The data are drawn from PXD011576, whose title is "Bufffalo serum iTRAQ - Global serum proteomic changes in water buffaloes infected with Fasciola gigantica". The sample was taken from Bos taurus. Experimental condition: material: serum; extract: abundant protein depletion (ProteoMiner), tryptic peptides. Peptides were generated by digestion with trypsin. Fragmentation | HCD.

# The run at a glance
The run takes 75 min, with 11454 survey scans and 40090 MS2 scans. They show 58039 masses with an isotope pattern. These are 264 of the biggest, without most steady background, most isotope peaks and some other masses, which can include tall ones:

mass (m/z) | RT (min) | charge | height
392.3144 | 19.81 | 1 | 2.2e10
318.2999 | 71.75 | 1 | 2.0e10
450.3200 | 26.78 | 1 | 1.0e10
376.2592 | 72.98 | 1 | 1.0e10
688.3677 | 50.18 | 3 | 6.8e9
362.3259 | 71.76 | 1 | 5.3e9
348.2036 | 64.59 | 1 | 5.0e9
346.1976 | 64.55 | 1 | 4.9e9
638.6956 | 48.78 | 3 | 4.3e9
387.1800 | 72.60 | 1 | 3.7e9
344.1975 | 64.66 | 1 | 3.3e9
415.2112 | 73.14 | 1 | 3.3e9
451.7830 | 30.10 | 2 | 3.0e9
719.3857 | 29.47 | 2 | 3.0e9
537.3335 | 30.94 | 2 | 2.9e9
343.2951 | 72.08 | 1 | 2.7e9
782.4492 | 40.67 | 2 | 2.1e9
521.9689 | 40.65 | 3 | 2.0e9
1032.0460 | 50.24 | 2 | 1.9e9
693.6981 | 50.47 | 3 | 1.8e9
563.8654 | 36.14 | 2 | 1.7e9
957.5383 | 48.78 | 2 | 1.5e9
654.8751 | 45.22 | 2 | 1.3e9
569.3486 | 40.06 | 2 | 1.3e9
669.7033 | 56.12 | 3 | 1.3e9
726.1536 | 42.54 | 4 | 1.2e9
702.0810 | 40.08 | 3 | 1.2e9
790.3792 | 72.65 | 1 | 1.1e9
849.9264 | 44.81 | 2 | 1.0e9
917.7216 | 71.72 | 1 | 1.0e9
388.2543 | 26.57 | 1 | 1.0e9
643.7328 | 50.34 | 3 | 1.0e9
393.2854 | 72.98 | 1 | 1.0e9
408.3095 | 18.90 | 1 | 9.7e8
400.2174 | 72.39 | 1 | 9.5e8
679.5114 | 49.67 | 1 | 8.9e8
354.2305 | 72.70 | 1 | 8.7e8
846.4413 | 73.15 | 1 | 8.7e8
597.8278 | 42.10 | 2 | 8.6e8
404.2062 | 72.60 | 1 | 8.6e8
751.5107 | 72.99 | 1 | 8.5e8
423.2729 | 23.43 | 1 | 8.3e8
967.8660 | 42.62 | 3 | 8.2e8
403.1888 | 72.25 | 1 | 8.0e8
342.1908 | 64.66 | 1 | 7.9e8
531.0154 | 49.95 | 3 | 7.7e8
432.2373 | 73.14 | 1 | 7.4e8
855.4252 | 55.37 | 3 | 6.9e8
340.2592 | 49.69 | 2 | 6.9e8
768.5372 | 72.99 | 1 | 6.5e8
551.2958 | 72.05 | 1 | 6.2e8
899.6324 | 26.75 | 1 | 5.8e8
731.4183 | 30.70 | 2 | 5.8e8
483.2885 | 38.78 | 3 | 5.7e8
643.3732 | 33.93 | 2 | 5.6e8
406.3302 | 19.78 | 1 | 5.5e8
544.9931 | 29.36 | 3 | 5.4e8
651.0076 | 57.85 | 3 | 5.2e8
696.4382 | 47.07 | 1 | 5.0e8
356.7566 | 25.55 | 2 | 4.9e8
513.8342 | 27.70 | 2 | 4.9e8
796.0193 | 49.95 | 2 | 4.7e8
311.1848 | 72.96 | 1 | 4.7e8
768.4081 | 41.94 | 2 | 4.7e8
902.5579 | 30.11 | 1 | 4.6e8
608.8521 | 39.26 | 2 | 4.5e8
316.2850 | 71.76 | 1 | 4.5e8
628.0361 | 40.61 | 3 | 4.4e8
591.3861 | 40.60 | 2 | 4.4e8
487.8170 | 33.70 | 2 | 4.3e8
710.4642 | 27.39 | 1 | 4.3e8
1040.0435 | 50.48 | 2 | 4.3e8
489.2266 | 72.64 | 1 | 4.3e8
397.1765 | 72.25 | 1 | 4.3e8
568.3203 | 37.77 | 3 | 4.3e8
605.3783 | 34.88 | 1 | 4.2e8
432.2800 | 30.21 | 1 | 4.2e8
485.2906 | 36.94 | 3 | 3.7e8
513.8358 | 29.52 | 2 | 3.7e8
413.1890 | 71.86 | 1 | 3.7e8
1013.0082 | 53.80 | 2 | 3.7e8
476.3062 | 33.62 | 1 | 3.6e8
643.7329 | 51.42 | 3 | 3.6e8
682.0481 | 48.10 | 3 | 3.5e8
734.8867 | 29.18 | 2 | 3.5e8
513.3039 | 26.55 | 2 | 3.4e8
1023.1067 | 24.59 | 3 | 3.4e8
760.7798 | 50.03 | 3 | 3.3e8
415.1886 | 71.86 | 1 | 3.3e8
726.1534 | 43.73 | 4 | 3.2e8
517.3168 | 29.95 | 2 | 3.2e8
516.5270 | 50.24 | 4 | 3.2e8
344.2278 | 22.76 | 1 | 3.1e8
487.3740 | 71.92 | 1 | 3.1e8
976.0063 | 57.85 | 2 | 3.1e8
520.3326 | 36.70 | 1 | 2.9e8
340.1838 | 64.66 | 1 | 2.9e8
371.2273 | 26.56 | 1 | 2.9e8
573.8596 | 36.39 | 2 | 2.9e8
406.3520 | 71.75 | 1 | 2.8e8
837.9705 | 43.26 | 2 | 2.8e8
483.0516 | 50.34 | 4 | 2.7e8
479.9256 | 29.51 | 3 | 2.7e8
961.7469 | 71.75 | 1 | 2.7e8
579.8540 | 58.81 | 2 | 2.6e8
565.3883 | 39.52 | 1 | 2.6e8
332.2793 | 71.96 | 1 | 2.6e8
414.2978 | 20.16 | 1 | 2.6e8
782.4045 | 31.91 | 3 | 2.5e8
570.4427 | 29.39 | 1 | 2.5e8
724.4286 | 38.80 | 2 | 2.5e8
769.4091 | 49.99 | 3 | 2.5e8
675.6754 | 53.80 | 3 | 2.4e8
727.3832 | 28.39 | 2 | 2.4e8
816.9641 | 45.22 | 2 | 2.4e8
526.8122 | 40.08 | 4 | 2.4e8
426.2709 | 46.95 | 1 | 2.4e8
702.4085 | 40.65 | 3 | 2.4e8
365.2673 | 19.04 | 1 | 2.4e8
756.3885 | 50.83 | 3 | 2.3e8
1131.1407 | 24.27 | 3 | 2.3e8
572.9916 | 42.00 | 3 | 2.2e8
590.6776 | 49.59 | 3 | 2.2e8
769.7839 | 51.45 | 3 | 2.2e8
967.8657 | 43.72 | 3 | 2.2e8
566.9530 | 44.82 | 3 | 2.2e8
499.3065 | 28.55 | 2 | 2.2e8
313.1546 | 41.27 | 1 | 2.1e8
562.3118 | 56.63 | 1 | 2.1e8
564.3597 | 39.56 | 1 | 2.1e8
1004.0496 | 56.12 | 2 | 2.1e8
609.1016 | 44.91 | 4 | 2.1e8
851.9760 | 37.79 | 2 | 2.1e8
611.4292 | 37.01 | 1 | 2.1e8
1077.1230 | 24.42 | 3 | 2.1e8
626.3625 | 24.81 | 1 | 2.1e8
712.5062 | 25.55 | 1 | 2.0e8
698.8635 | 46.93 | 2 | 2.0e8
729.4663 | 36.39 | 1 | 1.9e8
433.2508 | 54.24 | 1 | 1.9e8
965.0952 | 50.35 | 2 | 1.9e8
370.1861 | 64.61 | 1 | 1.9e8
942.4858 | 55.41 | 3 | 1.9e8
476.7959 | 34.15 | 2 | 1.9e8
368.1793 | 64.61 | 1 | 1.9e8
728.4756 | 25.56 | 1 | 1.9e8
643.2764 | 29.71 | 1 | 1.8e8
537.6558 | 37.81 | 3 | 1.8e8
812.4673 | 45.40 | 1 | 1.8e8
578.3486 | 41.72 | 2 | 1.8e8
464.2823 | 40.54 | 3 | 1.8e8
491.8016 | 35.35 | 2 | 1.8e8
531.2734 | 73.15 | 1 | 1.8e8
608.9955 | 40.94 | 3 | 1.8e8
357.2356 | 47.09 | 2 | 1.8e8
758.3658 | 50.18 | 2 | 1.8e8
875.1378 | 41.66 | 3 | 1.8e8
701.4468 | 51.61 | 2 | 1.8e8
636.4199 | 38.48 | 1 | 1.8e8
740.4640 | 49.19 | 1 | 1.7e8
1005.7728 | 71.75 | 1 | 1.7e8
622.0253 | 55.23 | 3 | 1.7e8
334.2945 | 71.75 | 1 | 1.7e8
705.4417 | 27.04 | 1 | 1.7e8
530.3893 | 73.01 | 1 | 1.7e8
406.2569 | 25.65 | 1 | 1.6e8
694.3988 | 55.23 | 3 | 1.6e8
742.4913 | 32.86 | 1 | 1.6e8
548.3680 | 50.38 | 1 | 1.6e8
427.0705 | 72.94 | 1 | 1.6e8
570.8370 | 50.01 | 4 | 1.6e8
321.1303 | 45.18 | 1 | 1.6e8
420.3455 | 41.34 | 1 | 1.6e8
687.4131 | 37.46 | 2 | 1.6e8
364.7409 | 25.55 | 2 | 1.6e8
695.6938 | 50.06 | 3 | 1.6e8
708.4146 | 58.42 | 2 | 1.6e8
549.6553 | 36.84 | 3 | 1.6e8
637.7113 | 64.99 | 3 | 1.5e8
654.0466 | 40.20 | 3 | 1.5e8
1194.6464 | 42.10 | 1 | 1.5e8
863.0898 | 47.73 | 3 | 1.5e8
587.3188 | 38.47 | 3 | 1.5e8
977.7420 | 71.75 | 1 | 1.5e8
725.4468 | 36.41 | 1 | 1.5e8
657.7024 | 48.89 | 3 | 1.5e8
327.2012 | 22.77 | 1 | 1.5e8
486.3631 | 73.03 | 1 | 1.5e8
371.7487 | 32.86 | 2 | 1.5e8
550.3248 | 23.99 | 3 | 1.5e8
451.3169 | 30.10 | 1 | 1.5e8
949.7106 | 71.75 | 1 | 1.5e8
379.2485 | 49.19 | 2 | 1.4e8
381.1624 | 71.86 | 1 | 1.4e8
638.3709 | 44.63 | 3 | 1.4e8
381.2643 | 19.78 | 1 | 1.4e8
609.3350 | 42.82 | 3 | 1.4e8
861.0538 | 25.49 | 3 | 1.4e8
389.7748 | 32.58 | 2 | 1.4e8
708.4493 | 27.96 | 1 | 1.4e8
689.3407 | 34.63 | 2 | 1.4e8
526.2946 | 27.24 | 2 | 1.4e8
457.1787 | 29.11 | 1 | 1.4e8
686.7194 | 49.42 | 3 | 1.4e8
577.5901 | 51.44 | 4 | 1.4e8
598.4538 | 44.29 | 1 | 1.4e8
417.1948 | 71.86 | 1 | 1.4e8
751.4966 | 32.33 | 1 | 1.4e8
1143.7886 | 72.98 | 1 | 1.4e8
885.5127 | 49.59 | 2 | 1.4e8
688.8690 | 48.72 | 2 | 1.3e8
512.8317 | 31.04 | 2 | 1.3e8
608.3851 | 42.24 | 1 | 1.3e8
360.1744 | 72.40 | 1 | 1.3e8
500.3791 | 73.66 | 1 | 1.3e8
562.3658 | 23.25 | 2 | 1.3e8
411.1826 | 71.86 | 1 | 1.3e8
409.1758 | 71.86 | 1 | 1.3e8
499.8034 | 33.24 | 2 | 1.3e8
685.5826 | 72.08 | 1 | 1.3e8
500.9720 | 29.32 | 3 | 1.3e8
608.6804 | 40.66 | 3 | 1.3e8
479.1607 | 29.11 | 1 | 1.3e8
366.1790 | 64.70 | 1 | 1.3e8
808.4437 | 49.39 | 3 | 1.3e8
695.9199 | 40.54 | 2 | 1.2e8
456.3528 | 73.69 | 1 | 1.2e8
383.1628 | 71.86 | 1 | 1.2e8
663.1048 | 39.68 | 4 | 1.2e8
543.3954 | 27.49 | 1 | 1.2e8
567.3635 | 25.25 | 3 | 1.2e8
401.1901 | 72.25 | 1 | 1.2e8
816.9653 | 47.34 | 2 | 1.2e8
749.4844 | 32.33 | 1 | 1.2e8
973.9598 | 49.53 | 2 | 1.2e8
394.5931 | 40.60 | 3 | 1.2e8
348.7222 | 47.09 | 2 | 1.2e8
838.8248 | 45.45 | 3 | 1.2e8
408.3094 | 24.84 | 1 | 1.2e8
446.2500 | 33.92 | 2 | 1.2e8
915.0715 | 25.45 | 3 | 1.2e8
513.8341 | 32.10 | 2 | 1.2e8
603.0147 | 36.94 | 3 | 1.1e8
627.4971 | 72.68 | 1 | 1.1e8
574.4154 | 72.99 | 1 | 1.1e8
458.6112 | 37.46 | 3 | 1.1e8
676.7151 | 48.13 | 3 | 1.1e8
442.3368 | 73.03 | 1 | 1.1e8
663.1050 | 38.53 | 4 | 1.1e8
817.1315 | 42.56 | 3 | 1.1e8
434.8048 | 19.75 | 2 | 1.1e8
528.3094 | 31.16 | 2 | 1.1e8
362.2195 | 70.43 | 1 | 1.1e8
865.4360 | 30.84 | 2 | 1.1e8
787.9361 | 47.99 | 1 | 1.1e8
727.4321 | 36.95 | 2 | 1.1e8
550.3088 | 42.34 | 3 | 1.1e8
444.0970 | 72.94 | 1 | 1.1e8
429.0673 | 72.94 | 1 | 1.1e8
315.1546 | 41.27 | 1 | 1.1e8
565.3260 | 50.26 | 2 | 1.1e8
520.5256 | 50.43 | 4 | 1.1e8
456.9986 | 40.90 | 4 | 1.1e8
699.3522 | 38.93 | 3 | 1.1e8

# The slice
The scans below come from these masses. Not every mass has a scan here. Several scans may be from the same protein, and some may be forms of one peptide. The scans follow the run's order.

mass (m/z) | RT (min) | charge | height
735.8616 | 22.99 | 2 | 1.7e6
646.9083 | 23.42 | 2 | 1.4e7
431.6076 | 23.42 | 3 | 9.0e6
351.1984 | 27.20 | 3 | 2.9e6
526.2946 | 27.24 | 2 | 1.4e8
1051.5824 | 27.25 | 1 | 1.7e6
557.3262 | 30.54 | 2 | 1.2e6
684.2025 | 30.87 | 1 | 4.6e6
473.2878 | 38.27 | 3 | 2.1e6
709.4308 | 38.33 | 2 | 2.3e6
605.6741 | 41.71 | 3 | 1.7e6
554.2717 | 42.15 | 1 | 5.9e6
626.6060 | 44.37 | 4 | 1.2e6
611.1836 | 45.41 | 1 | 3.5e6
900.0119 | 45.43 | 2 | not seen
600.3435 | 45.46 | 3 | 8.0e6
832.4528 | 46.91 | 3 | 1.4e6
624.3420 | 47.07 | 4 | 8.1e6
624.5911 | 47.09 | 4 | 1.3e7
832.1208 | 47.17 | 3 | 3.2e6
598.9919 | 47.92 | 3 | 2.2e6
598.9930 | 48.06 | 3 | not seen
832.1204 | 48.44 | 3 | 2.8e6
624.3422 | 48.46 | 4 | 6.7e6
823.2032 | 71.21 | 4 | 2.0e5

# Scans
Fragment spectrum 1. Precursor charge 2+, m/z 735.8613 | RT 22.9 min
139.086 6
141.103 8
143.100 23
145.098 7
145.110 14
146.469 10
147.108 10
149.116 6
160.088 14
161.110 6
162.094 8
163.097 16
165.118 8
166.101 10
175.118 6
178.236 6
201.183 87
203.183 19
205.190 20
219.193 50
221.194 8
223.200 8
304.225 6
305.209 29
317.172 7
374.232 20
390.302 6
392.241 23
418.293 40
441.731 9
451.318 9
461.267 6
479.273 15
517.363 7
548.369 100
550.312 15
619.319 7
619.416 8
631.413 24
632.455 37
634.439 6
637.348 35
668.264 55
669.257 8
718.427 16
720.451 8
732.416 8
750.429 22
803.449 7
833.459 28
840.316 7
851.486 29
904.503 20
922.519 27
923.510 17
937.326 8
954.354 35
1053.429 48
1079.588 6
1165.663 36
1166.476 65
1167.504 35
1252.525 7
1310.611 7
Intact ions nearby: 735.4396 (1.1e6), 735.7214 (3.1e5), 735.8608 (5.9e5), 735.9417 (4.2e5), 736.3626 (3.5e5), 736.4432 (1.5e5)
Fragment matches:
175.118  y1
668.264  y6
840.316  y8
954.354  y9
1053.429  y10
418.293  b1
517.363  b2
631.413  b3
803.449  b5
904.503  b6
937.326  y9-NH3
390.302  a1
305.209  whole tag
Top candidate: [+304.2054]-LVNGDTSC[+58.0055]SGR 90%
From: CD5 molecule like (CD5L, A6QNW7, Bos taurus)

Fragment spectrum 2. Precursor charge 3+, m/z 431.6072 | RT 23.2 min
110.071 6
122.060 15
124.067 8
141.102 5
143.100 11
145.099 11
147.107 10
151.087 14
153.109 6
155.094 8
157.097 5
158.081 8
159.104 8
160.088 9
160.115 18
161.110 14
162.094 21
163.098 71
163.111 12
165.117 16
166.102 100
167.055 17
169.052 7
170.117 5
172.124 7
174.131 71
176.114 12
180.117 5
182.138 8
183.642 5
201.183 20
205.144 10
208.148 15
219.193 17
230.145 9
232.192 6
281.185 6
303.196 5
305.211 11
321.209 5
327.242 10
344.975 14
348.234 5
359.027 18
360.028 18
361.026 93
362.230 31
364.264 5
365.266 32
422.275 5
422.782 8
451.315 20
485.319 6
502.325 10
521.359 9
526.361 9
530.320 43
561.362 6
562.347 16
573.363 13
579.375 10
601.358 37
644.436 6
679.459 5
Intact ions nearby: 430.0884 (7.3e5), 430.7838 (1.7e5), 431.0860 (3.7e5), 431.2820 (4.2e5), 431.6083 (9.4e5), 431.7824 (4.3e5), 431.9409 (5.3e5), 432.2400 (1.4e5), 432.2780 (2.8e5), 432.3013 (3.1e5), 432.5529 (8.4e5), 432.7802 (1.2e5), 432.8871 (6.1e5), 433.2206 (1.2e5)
Fragment matches:
451.315  y1
579.375  y2
362.230  b1
530.320  b3
601.358  b4
561.362  y2-H2O
562.347  y2-NH3
502.325  a3
573.363  a4
305.211  whole tag
Top candidate: [iTRAQ8plex]-GPAAIQK[iTRAQ8plex] 98%
From: Keratin, type I cytoskeletal 9 (KRT9, P35527, Homo sapiens) (or a close relative), a common contaminant

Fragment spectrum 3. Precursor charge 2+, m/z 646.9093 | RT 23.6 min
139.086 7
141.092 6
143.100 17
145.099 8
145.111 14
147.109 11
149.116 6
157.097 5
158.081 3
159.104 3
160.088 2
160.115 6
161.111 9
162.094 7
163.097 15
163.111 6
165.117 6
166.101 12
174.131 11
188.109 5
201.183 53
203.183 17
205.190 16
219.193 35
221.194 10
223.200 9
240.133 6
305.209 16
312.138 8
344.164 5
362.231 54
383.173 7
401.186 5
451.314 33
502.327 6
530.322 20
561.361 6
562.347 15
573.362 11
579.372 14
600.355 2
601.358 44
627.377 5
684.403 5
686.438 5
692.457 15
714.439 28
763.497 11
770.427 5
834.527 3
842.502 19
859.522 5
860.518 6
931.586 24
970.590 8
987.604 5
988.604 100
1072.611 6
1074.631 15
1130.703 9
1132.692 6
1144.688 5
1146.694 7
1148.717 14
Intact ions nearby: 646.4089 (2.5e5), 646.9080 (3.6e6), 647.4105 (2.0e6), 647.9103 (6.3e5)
The same neutral mass as scan 2, in a different charge state and at about the same time. Recurring here: that scan's b1, b3, b4, y1 and y2.
Fragment matches:
451.314  y1
579.372  y2
692.457  y3
763.497  y4
834.527  y5
931.586  y6
362.231  b1
530.322  b3
601.358  b4
714.439  b5
842.502  b6
561.361  y2-H2O
562.347  y2-NH3
502.327  a3
573.362  a4
240.133  int. PAA
305.209  whole tag
Top candidate: [iTRAQ8plex]-GPAAIQK[iTRAQ8plex] 99%
From: Keratin, type I cytoskeletal 9 (KRT9, P35527, Homo sapiens) (or a close relative), a common contaminant

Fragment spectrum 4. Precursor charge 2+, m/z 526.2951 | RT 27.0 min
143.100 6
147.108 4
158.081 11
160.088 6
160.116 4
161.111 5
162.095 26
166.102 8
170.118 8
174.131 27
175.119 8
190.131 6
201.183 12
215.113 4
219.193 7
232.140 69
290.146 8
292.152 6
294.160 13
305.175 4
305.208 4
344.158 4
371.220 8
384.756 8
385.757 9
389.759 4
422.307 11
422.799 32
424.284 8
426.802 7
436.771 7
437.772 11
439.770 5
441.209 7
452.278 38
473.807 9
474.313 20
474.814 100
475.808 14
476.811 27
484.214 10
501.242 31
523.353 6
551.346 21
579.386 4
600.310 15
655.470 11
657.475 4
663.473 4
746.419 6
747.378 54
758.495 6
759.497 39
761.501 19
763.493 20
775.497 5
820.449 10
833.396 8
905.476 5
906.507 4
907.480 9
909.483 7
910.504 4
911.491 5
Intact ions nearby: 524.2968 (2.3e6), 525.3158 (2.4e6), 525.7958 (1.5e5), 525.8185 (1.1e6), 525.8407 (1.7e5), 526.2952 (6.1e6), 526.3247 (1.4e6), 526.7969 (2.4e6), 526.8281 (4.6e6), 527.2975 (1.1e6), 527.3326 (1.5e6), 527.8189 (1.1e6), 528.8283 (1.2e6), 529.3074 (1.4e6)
Fragment matches:
175.119  y1
232.140  y2
501.242  y5
600.310  y6
452.278  b1
551.346  b2
820.449  b5
215.113  y2-NH3
484.214  y5-NH3
424.284  a1
523.353  a2
Top candidate: [iTRAQ8plex]-FVPGN[Deamidated]GR 95%
From: CD5 molecule like (CD5L, A6QNW7, Bos taurus)

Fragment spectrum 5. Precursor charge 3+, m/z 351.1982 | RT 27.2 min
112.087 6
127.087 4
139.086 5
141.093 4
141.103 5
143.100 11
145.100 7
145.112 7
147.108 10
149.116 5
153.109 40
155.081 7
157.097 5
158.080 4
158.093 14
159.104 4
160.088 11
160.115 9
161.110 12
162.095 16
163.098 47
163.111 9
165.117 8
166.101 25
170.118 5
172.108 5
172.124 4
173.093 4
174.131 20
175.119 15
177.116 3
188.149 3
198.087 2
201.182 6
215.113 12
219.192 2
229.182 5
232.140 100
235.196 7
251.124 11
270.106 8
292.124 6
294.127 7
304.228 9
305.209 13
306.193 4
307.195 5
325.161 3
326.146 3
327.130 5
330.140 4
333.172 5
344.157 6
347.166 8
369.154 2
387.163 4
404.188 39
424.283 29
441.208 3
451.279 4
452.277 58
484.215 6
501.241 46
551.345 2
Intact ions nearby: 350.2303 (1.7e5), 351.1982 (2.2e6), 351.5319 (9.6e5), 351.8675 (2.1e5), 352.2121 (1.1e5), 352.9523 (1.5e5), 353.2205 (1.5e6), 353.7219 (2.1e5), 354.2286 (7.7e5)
Same neutral mass as scan 4, in a different charge state and at about the same time. Recurring here: scan 4's b1, b2, y1, y2 and y5.
Fragment matches:
175.119  y1
232.140  y2
347.166  y3
404.188  y4
501.241  y5
251.124  y5²⁺
452.277  b1
551.345  b2
158.093  y1-NH3
215.113  y2-NH3
330.140  y3-NH3
387.163  y4-NH3
484.215  y5-NH3
424.283  a1
127.087  int. PG-CO
155.081  int. PG
270.106  int. PGN[Deamidated]
327.130  int. PGN[Deamidated]G
112.087  imm. R-NH3
Top candidate: [iTRAQ8plex]-FVPGN[Deamidated]GR 99%
From: CD5 molecule like (CD5L, A6QNW7, Bos taurus)

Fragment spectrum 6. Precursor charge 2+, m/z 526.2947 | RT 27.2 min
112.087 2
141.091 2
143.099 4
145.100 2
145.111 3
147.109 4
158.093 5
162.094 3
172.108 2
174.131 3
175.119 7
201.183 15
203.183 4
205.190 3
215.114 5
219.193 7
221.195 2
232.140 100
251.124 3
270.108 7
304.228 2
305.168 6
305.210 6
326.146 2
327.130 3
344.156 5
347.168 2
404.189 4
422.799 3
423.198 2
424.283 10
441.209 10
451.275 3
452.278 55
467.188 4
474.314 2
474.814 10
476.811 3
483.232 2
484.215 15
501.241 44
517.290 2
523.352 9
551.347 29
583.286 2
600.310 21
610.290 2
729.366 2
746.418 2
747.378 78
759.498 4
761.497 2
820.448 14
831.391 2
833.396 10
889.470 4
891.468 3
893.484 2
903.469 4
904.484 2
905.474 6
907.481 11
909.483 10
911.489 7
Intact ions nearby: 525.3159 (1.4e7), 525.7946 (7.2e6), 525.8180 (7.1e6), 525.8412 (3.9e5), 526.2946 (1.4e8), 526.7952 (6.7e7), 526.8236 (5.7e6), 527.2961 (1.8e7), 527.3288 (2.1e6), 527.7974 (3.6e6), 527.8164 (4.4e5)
Same precursor as scan 4 and at about the same time. Recurring here: scan 4's b1, b2, b5, y1, y2, y5 and y6.
Fragment matches:
175.119  y1
232.140  y2
347.168  y3
404.189  y4
501.241  y5
251.124  y5²⁺
600.310  y6
452.278  b1
551.347  b2
820.448  b5
158.093  y1-NH3
215.114  y2-NH3
484.215  y5-NH3
583.286  y6-NH3
424.283  a1
523.352  a2
517.290  prec-H2O²⁺
270.108  int. PGN[Deamidated]
327.130  int. PGN[Deamidated]G
112.087  imm. R-NH3
305.210  whole tag
Top candidate: [iTRAQ8plex]-FVPGN[Deamidated]GR 99%
From: CD5 molecule like (CD5L, A6QNW7, Bos taurus)

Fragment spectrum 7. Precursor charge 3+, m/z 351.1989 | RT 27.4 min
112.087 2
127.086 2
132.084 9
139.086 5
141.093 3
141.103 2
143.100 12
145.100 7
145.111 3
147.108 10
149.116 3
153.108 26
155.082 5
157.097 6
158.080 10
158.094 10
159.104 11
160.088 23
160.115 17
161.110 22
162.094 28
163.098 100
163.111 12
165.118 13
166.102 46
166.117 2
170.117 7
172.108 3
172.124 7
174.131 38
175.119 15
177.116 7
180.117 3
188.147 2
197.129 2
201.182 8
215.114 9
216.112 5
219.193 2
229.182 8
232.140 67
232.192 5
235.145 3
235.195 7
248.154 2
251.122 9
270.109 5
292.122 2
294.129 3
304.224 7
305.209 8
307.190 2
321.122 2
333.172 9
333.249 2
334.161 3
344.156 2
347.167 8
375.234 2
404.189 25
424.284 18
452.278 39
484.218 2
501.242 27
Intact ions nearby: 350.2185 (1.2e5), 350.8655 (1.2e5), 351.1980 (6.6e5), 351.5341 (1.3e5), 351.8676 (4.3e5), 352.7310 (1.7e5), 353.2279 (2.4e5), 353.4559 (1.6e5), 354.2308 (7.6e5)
The same neutral mass as scan 6, at another charge and at about the same time. Recurring here: that scan's b1, y1, y2, y3, y4, y5 and y5²⁺.
Fragment matches:
175.119  y1
232.140  y2
347.167  y3
404.189  y4
501.242  y5
251.122  y5²⁺
452.278  b1
158.094  y1-NH3
215.114  y2-NH3
484.218  y5-NH3
424.284  a1
270.109  int. PGN[Deamidated]
112.087  imm. R-NH3
Top candidate: [iTRAQ8plex]-FVPGN[Deamidated]GR 99%
From: CD5 molecule like (CD5L, A6QNW7, Bos taurus)

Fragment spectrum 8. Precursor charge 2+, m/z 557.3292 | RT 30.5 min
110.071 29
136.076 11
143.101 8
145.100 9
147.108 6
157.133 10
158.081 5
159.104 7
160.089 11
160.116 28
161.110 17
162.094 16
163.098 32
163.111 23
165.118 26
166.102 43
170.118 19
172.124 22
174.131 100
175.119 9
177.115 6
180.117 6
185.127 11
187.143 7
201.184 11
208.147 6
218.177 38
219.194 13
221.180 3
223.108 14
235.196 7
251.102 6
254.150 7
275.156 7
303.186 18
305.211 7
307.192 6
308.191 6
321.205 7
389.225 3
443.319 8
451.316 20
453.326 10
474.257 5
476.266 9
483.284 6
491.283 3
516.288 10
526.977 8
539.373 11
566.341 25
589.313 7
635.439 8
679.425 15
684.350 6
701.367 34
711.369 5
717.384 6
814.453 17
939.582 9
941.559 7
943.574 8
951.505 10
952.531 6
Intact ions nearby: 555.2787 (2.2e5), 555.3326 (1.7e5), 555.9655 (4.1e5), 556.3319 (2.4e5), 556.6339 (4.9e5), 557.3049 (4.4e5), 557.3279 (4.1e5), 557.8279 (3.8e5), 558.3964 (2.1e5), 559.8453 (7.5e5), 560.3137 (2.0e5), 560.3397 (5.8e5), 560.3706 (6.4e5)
Fragment matches:
451.316  y1
566.341  y2
679.425  y3
185.127  b2
254.150  b3-H2O
157.133  a2
136.076  imm. Y
305.211  whole tag
Top candidate: LASYLDK[iTRAQ8plex] 60%
From: Keratin, type I cytoskeletal 9 (KRT9, P35527, Homo sapiens) (or a close relative), a common contaminant, if the peptide is right

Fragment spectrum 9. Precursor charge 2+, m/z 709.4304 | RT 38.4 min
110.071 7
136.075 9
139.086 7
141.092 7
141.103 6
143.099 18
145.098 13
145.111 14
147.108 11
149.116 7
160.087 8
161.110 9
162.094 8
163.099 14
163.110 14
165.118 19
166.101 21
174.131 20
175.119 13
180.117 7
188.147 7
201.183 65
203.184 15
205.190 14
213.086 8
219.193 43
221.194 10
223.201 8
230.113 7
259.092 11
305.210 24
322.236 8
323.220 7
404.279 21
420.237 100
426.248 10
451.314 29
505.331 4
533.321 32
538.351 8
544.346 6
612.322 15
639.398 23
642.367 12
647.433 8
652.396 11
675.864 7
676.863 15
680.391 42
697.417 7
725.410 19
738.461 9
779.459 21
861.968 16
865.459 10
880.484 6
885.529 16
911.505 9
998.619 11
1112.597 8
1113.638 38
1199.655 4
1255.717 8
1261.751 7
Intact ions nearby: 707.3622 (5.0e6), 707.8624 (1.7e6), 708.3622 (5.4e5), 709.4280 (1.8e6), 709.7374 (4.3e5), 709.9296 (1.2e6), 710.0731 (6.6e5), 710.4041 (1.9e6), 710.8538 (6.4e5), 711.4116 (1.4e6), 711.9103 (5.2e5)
Fragment matches:
451.314  y1
538.351  y2
639.398  y3
738.461  y4
885.529  y5
998.619  y6
420.237  b1
533.321  b2
680.391  b3
779.459  b4
505.331  a2
652.396  a3
305.210  whole tag
Top candidate: [iTRAQ8plex]-DIFVTSK[iTRAQ8plex] 99%
From: Prolow-density lipoprotein receptor-related protein 1 (LRP1, E1BGJ0, Bos taurus)

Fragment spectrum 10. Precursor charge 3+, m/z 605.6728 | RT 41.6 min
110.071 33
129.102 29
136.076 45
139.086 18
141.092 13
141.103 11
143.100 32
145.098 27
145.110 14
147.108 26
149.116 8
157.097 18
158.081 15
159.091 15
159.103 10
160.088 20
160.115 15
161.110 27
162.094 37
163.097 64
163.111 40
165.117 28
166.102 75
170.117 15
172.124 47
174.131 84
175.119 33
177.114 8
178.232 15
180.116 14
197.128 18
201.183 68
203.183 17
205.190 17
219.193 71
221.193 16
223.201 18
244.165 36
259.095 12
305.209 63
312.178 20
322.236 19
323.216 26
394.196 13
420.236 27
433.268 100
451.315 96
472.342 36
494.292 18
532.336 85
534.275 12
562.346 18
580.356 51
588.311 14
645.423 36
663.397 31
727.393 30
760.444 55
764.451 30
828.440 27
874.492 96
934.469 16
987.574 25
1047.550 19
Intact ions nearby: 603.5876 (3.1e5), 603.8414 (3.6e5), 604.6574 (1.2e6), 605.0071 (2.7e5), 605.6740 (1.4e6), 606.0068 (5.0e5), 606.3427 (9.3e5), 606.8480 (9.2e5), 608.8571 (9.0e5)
Fragment matches:
451.315  y1
580.356  y2
727.393  y3
828.440  y4
433.268  b1
532.336  b2
645.423  b3
760.444  b4
874.492  b5
987.574  b6
562.346  y2-H2O
663.397  y3-CH4SO
305.209  whole tag
Top candidate: [iTRAQ8plex]-QVLDNLTM[Oxidation]EK[iTRAQ8plex] 99%
From: Keratin, type I cytoskeletal 9 (KRT9, P35527, Homo sapiens) (or a close relative), a common contaminant

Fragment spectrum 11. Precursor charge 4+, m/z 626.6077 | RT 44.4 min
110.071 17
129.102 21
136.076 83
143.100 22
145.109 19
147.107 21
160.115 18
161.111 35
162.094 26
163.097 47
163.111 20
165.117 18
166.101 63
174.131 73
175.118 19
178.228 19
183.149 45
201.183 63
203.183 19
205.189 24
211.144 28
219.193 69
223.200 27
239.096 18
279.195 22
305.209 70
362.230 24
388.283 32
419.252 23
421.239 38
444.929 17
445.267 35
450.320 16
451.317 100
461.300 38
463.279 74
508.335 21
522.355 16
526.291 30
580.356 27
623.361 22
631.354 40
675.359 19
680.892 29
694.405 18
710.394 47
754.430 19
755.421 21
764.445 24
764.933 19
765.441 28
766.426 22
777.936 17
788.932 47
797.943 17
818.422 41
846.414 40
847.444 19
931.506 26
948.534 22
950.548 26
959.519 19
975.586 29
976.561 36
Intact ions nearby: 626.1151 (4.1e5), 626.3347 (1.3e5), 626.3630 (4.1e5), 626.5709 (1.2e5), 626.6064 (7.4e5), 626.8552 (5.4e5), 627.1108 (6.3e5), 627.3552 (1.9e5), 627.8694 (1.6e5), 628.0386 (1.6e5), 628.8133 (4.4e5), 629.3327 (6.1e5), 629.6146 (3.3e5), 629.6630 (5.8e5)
Fragment matches:
451.317  y1
580.356  y2
766.426  y4
976.561  y6
362.230  b1
463.279  b2
818.422  b6
931.506  b7
959.519  y6-NH3
777.936  y8-NH3²⁺
445.267  b2-H2O
755.421  b9-NH3²⁺
136.076  imm. Y
305.209  whole tag
Top candidate: [iTRAQ8plex]-GTPSGNLYK[iTRAQ8plex]PLADEK[iTRAQ8plex] at M+1 90%
From: CD5 molecule like (CD5L, A6QNW7, Bos taurus)

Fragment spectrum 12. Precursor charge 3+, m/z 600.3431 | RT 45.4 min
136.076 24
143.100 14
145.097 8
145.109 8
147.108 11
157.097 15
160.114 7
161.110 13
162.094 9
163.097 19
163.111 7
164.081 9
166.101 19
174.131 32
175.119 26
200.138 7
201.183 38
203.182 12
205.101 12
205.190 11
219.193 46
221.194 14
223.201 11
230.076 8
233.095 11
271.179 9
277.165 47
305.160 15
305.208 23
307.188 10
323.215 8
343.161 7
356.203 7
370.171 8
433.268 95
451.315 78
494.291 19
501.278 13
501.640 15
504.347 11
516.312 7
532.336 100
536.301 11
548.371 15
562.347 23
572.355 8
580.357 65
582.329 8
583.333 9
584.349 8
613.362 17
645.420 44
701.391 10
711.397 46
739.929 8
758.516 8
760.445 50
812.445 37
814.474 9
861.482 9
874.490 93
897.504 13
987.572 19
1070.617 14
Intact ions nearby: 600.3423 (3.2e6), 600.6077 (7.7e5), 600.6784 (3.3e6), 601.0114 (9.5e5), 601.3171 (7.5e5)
Compared with scan 10, this peptide measures about 15.99 Da lighter. Recurring here: scan 10's b1, b2, b3, b4, b5, b6, y1 and y2. Moved by the same mass: that scan's y3 to 711.397, y4 to 812.445.
Fragment matches:
451.315  y1
580.357  y2
711.397  y3
356.203  y3²⁺
812.445  y4
433.268  b1
532.336  b2
645.420  b3
760.445  b4
874.490  b5
987.572  b6
562.347  y2-H2O
1070.617  b7-H2O
504.347  a2
205.101  int. TM-CO
230.076  int. DN
233.095  int. TM
343.161  int. LDN
305.208  whole tag
Top candidate: [iTRAQ8plex]-QVLDNLTMEK[iTRAQ8plex] 99%
From: Keratin, type I cytoskeletal 9 (KRT9, P35527, Homo sapiens) (or a close relative), a common contaminant

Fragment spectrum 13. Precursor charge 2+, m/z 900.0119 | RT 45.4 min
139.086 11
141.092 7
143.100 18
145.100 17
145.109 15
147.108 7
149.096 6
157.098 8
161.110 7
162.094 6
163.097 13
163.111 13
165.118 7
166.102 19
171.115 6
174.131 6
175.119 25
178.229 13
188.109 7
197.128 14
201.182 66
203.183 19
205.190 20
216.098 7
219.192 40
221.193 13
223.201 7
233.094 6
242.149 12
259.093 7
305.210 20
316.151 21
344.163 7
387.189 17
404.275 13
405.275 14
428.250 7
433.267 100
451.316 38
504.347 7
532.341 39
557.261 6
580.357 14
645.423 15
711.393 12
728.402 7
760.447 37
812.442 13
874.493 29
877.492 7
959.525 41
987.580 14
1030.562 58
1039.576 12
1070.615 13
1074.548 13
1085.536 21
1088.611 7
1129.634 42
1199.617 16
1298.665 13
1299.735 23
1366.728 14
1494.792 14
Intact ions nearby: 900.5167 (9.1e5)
The same neutral mass as scan 12, at another charge and at about the same time. The peaks in common include scan 12's b3, b4, b5, b6, y1, y2, y3 and y4.
Fragment matches:
451.316  y1
580.357  y2
711.393  y3
812.442  y4
1039.576  y6
1366.728  y9
433.267  b1
532.341  b2
645.423  b3
760.447  b4
874.493  b5
987.580  b6
1088.611  b7
1070.615  b7-H2O
405.275  a1
504.347  a2
305.210  whole tag
Top candidate: [iTRAQ8plex]-QVLDNLTMEK[iTRAQ8plex] 99%
From: Keratin, type I cytoskeletal 9 (KRT9, P35527, Homo sapiens) (or a close relative), a common contaminant

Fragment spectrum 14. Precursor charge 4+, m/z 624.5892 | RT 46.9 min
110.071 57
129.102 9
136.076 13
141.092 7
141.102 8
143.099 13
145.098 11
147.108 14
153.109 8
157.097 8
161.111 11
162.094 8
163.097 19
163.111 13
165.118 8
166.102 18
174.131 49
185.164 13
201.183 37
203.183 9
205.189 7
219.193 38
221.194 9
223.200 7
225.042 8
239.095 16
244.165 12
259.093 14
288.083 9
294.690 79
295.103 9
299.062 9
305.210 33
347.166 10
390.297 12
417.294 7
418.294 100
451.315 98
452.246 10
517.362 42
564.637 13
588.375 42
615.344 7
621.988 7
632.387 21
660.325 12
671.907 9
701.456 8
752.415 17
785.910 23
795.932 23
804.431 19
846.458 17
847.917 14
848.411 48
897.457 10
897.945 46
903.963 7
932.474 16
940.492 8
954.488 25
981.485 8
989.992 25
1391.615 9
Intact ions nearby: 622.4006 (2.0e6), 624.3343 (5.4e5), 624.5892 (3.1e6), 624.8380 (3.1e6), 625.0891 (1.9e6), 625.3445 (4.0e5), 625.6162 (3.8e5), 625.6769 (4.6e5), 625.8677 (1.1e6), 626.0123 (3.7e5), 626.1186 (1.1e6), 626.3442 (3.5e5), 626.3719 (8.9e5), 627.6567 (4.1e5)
Fragment matches:
451.315  y1
588.375  y2
294.690  y2²⁺
701.456  y3
671.907  y9²⁺
752.415  y10²⁺
795.932  y11²⁺
846.458  y12²⁺
564.637  y12³⁺
903.963  y13²⁺
932.474  y14²⁺
621.988  y14³⁺
989.992  y15²⁺
660.325  y15³⁺
418.294  b1
517.362  b2
632.387  b3
804.431  b5
848.411  b13²⁺
897.945  b14²⁺
954.488  b15²⁺
981.485  y15-NH3²⁺
390.297  a1
288.083  int. N[+0.9840]GD
110.071  imm. H
305.210  whole tag
Top candidate: [+304.2054]-LVN[+0.9840]GDTSC[+58.0055]SGRLEVLHK[+304.2054] 90%
From: CD5 molecule like (CD5L, A6QNW7, Bos taurus)

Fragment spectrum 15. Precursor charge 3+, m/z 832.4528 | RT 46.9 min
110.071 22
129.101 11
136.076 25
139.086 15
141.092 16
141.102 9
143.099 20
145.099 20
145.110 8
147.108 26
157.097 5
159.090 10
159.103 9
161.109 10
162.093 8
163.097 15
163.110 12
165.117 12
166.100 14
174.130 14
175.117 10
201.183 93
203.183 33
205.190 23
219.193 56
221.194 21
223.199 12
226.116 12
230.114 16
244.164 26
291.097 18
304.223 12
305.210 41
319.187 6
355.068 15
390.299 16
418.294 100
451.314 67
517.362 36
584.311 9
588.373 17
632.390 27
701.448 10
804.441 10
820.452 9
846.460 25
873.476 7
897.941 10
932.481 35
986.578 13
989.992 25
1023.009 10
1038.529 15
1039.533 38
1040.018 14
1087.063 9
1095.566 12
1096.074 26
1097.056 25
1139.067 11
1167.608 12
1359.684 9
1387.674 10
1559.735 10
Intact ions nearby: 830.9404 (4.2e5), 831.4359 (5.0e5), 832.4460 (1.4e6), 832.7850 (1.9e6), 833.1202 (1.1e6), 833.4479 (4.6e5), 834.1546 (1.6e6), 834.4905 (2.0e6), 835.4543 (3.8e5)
Same neutral mass as scan 14, at another charge and at about the same time. Recurring here: scan 14's b5, b14²⁺, y1, y2, y3, y12²⁺, y14²⁺ and y15²⁺.
Fragment matches:
451.314  y1
588.373  y2
701.448  y3
846.460  y12²⁺
932.481  y14²⁺
989.992  y15²⁺
1039.533  y16²⁺
418.294  b1
517.362  b2
632.390  b3
804.441  b5
897.941  b14²⁺
1023.009  b16²⁺
390.299  a1
110.071  imm. H
305.210  whole tag
Top candidate: [+304.2054]-LVN[+0.9840]GDTSC[+58.0055]SGRLEVLHK[+304.2054] 55%
From: CD5 molecule like (CD5L, A6QNW7, Bos taurus), if the peptide is right

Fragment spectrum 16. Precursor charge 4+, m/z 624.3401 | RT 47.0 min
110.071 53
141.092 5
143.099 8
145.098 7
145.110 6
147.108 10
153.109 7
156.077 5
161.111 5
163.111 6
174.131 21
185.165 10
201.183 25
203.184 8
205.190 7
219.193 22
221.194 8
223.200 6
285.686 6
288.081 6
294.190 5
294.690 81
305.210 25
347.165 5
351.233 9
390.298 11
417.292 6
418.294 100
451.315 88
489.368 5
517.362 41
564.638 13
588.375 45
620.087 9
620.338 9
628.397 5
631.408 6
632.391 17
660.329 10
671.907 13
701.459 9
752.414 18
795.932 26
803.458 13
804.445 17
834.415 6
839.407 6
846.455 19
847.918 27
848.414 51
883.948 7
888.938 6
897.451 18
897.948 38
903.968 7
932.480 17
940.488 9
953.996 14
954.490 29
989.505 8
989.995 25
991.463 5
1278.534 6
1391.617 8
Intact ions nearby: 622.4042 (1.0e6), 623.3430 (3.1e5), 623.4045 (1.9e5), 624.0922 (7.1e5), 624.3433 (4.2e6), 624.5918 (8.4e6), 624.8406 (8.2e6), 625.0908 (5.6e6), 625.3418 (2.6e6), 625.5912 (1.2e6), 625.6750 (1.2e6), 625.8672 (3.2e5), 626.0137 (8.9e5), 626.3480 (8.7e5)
Compared with scan 14, the neutral mass is about 1.00 Da lighter. Shared peaks include scan 14's y3, y9²⁺, y10²⁺, y11²⁺, y12²⁺, y12³⁺, y13²⁺ and y14²⁺. Shifted by that mass, divided by the ion's charge: that scan's b13²⁺ to 847.918, b14²⁺ to 897.451, b15²⁺ to 953.996, y15²⁺ to 989.505.
Fragment matches:
451.315  y1
588.375  y2
294.690  y2²⁺
701.459  y3
351.233  y3²⁺
628.397  y8²⁺
671.907  y9²⁺
752.414  y10²⁺
795.932  y11²⁺
846.455  y12²⁺
564.638  y12³⁺
903.968  y13²⁺
932.480  y14²⁺
989.505  y15²⁺
418.294  b1
517.362  b2
631.408  b3
803.458  b5
847.918  b13²⁺
897.451  b14²⁺
953.996  b15²⁺
839.407  b13-NH3²⁺
888.938  b14-NH3²⁺
390.298  a1
489.368  a2
620.087  prec-NH3⁴⁺
110.071  imm. H
305.210  whole tag
620.338  prec-NH3⁴⁺ iso1
848.414  b13²⁺ iso1
954.490  b15²⁺ iso1
Top candidate: [+304.2054]-LVNGDTSC[+58.0055]SGRLEVLHK[+304.2054] 90%
From: CD5 molecule like (CD5L, A6QNW7, Bos taurus)

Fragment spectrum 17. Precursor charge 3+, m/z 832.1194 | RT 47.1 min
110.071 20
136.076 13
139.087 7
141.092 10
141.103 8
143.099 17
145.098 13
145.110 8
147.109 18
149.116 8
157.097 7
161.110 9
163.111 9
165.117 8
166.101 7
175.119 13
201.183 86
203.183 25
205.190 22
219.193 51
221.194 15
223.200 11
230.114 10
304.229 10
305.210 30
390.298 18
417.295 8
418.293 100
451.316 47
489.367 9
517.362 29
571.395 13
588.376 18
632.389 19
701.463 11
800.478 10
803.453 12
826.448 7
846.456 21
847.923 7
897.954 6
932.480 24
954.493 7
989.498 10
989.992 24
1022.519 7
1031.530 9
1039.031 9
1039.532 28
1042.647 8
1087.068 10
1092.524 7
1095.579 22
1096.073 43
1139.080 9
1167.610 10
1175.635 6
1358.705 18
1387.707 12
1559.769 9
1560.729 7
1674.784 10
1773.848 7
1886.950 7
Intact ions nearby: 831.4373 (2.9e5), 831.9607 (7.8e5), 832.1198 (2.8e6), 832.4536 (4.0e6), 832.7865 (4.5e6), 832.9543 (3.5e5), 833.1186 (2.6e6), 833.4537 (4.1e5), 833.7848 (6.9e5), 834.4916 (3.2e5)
The same neutral mass as scan 16, in a different charge state and at about the same time. Recurring here: that scan's b5, b13²⁺, y1, y2, y3, y12²⁺, y14²⁺ and y15²⁺.
Fragment matches:
451.316  y1
588.376  y2
701.463  y3
1042.647  y6
846.456  y12²⁺
932.480  y14²⁺
989.498  y15²⁺
1039.031  y16²⁺
418.293  b1
517.362  b2
803.453  b5
847.923  b13²⁺
1022.519  b16²⁺
390.298  a1
489.367  a2
826.448  prec-NH3³⁺
110.071  imm. H
305.210  whole tag
Top candidate: [+304.2054]-LVNGDTSC[+58.0055]SGRLEVLHK[+304.2054] 90%
From: CD5 molecule like (CD5L, A6QNW7, Bos taurus)

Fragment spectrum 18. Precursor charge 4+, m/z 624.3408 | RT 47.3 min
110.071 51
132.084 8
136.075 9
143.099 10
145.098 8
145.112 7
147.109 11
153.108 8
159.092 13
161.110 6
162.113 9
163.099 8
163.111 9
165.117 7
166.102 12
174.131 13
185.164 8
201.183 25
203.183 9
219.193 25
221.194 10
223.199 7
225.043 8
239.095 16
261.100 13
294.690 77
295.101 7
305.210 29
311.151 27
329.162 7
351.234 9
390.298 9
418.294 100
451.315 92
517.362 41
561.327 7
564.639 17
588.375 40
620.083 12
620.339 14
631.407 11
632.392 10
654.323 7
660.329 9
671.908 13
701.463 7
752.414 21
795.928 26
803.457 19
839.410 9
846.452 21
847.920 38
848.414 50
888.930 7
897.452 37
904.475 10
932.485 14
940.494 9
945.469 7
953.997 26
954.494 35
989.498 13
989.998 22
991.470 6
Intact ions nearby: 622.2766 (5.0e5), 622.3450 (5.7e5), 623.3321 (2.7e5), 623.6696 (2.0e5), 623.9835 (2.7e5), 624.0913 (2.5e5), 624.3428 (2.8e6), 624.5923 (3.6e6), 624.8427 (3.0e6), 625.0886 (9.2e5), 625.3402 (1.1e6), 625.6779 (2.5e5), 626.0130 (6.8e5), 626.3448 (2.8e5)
Same neutral mass as scan 17, in a different charge state and at about the same time. The peaks in common include scan 17's b5, b13²⁺, y1, y2, y3, y12²⁺, y14²⁺ and y15²⁺.
Fragment matches:
451.315  y1
588.375  y2
294.690  y2²⁺
701.463  y3
351.234  y3²⁺
671.908  y9²⁺
752.414  y10²⁺
795.928  y11²⁺
846.452  y12²⁺
564.639  y12³⁺
932.485  y14²⁺
989.498  y15²⁺
418.294  b1
517.362  b2
631.407  b3
803.457  b5
847.920  b13²⁺
897.452  b14²⁺
953.997  b15²⁺
839.410  b13-NH3²⁺
888.930  b14-NH3²⁺
945.469  b15-NH3²⁺
390.298  a1
620.083  prec-NH3⁴⁺
110.071  imm. H
305.210  whole tag
620.339  prec-NH3⁴⁺ iso1
848.414  b13²⁺ iso1
954.494  b15²⁺ iso1
989.998  y15²⁺ iso1
Top candidate: [+304.2054]-LVNGDTSC[+58.0055]SGRLEVLHK[+304.2054] 90%
From: CD5 molecule like (CD5L, A6QNW7, Bos taurus)

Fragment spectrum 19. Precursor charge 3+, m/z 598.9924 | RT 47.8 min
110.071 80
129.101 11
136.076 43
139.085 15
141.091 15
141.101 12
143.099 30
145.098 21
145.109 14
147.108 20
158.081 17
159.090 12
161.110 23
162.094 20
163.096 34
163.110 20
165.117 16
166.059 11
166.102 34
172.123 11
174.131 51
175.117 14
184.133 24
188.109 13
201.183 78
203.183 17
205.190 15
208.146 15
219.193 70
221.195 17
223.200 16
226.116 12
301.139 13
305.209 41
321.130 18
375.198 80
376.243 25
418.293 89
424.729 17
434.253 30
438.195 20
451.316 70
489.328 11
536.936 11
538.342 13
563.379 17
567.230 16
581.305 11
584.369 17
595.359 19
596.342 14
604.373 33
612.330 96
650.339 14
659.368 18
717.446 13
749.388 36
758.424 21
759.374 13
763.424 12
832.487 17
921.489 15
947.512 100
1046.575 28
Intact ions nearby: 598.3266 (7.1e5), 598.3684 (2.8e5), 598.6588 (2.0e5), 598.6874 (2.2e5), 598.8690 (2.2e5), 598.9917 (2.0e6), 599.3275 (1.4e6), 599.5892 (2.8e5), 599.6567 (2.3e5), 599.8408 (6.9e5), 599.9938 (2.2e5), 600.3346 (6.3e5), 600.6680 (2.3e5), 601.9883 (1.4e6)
Fragment matches:
451.316  y1
612.330  y2
749.388  y3
375.198  y3²⁺
424.729  y4²⁺
418.293  b1
604.373  b2
832.487  b4
947.512  b5
1046.575  b6
110.071  imm. H
159.090  imm. W
305.209  whole tag
Top candidate: [+304.2054]-IWLDDVHC[+58.0055]K[+304.2054] 90%
From: CD5 molecule like (CD5L, A6QNW7, Bos taurus)

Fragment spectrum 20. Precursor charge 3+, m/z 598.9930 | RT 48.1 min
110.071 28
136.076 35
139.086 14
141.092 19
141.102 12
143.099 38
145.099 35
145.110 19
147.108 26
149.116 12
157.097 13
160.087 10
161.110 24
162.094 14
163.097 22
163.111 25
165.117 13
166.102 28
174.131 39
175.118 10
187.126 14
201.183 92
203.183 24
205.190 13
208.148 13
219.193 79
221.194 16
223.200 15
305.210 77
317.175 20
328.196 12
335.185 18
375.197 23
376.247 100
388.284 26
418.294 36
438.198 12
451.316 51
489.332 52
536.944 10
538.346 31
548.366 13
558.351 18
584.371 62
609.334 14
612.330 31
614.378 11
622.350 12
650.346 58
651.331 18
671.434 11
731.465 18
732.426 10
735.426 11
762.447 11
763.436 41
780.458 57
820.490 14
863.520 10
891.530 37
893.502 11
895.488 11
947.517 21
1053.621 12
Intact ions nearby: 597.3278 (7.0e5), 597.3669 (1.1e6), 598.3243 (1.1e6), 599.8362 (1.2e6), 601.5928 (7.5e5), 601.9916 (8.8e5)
Same precursor as scan 19 and at about the same time. Recurring here: that scan's b1, b5, y1, y2 and y3²⁺.
Fragment matches:
451.316  y1
612.330  y2
375.197  y3²⁺
418.294  b1
947.517  b5
110.071  imm. H
305.210  whole tag
Top candidate: [+304.2054]-IWLDDVHC[+58.0055]K[+304.2054] 90%
From: CD5 molecule like (CD5L, A6QNW7, Bos taurus)

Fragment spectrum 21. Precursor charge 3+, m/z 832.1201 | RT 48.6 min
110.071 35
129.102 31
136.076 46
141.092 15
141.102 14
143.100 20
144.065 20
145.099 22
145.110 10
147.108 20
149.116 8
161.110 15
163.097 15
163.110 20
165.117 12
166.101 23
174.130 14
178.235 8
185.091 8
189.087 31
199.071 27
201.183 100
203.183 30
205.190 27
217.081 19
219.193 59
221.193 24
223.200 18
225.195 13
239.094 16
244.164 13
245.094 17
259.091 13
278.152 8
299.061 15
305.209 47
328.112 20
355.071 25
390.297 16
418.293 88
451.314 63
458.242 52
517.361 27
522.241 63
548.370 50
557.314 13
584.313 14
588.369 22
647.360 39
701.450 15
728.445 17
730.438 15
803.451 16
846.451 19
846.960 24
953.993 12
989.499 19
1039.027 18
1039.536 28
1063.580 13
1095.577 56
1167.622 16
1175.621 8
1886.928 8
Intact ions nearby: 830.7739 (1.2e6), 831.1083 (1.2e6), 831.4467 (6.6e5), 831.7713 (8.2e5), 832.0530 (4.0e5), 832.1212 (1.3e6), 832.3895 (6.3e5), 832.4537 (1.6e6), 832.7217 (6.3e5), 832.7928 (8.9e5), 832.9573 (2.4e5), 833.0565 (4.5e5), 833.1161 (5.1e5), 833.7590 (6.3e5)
The same precursor as scan 17, but 2 min later. Shared peaks include scan 17's b2, b5, y1, y2, y3, y12²⁺, y15²⁺ and y16²⁺.
Fragment matches:
451.314  y1
588.369  y2
701.450  y3
846.451  y12²⁺
989.499  y15²⁺
1039.027  y16²⁺
418.293  b1
517.361  b2
803.451  b5
953.993  b15²⁺
390.297  a1
110.071  imm. H
305.209  whole tag
1039.536  y16²⁺ iso1
Top candidate: [+304.2054]-LVNGDTSC[+58.0055]SGRLEVLHK[+304.2054] 90%
From: CD5 molecule like (CD5L, A6QNW7, Bos taurus)

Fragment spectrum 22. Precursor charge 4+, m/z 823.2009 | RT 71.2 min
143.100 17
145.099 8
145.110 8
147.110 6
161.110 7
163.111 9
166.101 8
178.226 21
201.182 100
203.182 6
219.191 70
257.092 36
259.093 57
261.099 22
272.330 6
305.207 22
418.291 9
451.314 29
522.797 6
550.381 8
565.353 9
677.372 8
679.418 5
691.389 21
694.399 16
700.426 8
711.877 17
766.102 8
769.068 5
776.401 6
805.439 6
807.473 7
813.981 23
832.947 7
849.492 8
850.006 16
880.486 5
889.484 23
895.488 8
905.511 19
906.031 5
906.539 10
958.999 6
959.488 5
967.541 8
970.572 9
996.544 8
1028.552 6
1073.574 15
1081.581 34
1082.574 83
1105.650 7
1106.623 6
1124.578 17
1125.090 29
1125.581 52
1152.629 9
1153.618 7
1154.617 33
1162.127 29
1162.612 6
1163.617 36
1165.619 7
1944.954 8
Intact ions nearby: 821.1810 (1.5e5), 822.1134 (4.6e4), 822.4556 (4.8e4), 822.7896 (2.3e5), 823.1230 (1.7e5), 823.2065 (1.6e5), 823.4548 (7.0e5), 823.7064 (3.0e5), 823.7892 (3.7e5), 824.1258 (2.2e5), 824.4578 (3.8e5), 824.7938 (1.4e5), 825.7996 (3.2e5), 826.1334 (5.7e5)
Fragment matches:
451.314  y1
565.353  y2
694.399  y3
807.473  y4
1162.127  y15²⁺
418.291  b1
967.541  b6
700.426  b7²⁺
813.981  b9²⁺
849.492  b10²⁺
906.031  b11²⁺
970.572  b12²⁺
677.372  y3-NH3
1153.618  y15-NH3²⁺
305.207  whole tag
906.539  b11²⁺ iso1
Top candidate: [iTRAQ8plex]-LASYLDK[iTRAQ8plex]VQALEEANNDLENK[iTRAQ8plex] 99%
From: Keratin, type I cytoskeletal 9 (KRT9, P35527, Homo sapiens) (or a close relative), a common contaminant

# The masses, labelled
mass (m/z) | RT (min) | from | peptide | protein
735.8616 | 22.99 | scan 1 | [+304.2054]-LVNGDTSC[+58.0055]SGR | CD5L
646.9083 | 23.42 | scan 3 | [iTRAQ8plex]-GPAAIQK[iTRAQ8plex] | KRT9 of Homo sapiens (or a close relative), a contaminant
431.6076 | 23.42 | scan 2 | [iTRAQ8plex]-GPAAIQK[iTRAQ8plex] | KRT9 of Homo sapiens (or a close relative), a contaminant
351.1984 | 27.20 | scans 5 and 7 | [iTRAQ8plex]-FVPGN[Deamidated]GR | CD5L
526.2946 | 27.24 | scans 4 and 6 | [iTRAQ8plex]-FVPGN[Deamidated]GR | CD5L
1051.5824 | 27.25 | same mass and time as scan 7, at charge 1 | [iTRAQ8plex]-FVPGN[Deamidated]GR | CD5L
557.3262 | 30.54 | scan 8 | LASYLDK[iTRAQ8plex] (uncertain) | KRT9 of Homo sapiens (or a close relative), a contaminant, if the peptide is right
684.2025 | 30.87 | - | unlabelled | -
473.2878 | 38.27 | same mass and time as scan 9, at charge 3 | [iTRAQ8plex]-DIFVTSK[iTRAQ8plex] | LRP1
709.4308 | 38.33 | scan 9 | [iTRAQ8plex]-DIFVTSK[iTRAQ8plex] | LRP1
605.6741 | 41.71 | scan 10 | [iTRAQ8plex]-QVLDNLTM[Oxidation]EK[iTRAQ8plex] | KRT9 of Homo sapiens (or a close relative), a contaminant
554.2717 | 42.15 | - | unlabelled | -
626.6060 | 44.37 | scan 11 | [iTRAQ8plex]-GTPSGNLYK[iTRAQ8plex]PLADEK[iTRAQ8plex] at M+1 | CD5L
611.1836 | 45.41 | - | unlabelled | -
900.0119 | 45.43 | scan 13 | [iTRAQ8plex]-QVLDNLTMEK[iTRAQ8plex] | KRT9 of Homo sapiens (or a close relative), a contaminant
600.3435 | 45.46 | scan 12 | [iTRAQ8plex]-QVLDNLTMEK[iTRAQ8plex] | KRT9 of Homo sapiens (or a close relative), a contaminant
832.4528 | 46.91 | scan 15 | [+304.2054]-LVN[+0.9840]GDTSC[+58.0055]SGRLEVLHK[+304.2054] (uncertain) | CD5L, if the peptide is right
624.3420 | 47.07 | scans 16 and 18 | [+304.2054]-LVNGDTSC[+58.0055]SGRLEVLHK[+304.2054] | CD5L
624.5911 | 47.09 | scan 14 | [+304.2054]-LVN[+0.9840]GDTSC[+58.0055]SGRLEVLHK[+304.2054] | CD5L
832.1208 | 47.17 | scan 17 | [+304.2054]-LVNGDTSC[+58.0055]SGRLEVLHK[+304.2054] | CD5L
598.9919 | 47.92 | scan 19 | [+304.2054]-IWLDDVHC[+58.0055]K[+304.2054] | CD5L
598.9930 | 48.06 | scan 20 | [+304.2054]-IWLDDVHC[+58.0055]K[+304.2054] | CD5L
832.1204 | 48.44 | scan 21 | [+304.2054]-LVNGDTSC[+58.0055]SGRLEVLHK[+304.2054] | CD5L
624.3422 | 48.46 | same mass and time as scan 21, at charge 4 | [+304.2054]-LVNGDTSC[+58.0055]SGRLEVLHK[+304.2054] | CD5L
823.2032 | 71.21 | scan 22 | [iTRAQ8plex]-LASYLDK[iTRAQ8plex]VQALEEANNDLENK[iTRAQ8plex] | KRT9 of Homo sapiens (or a close relative), a contaminant

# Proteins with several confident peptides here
- Scans 1, 4, 5, 6, 7, 11, 14, 16, 17, 18, 19, 20 and 21: 5 peptides of CD5 molecule like (CD5L, A6QNW7, Bos taurus). These scans cover residues 72-86, 345-361 and 400-415 of its 451 residues. Scan 15 may belong here too.
- Scans 2, 3, 10, 12, 13 and 22: 3 peptides of Keratin, type I cytoskeletal 9 (KRT9, P35527, Homo sapiens), a common contaminant. These scans cover residues 164-184, 193-199 and 262-271 of its 623 residues. Scan 8 may belong here too.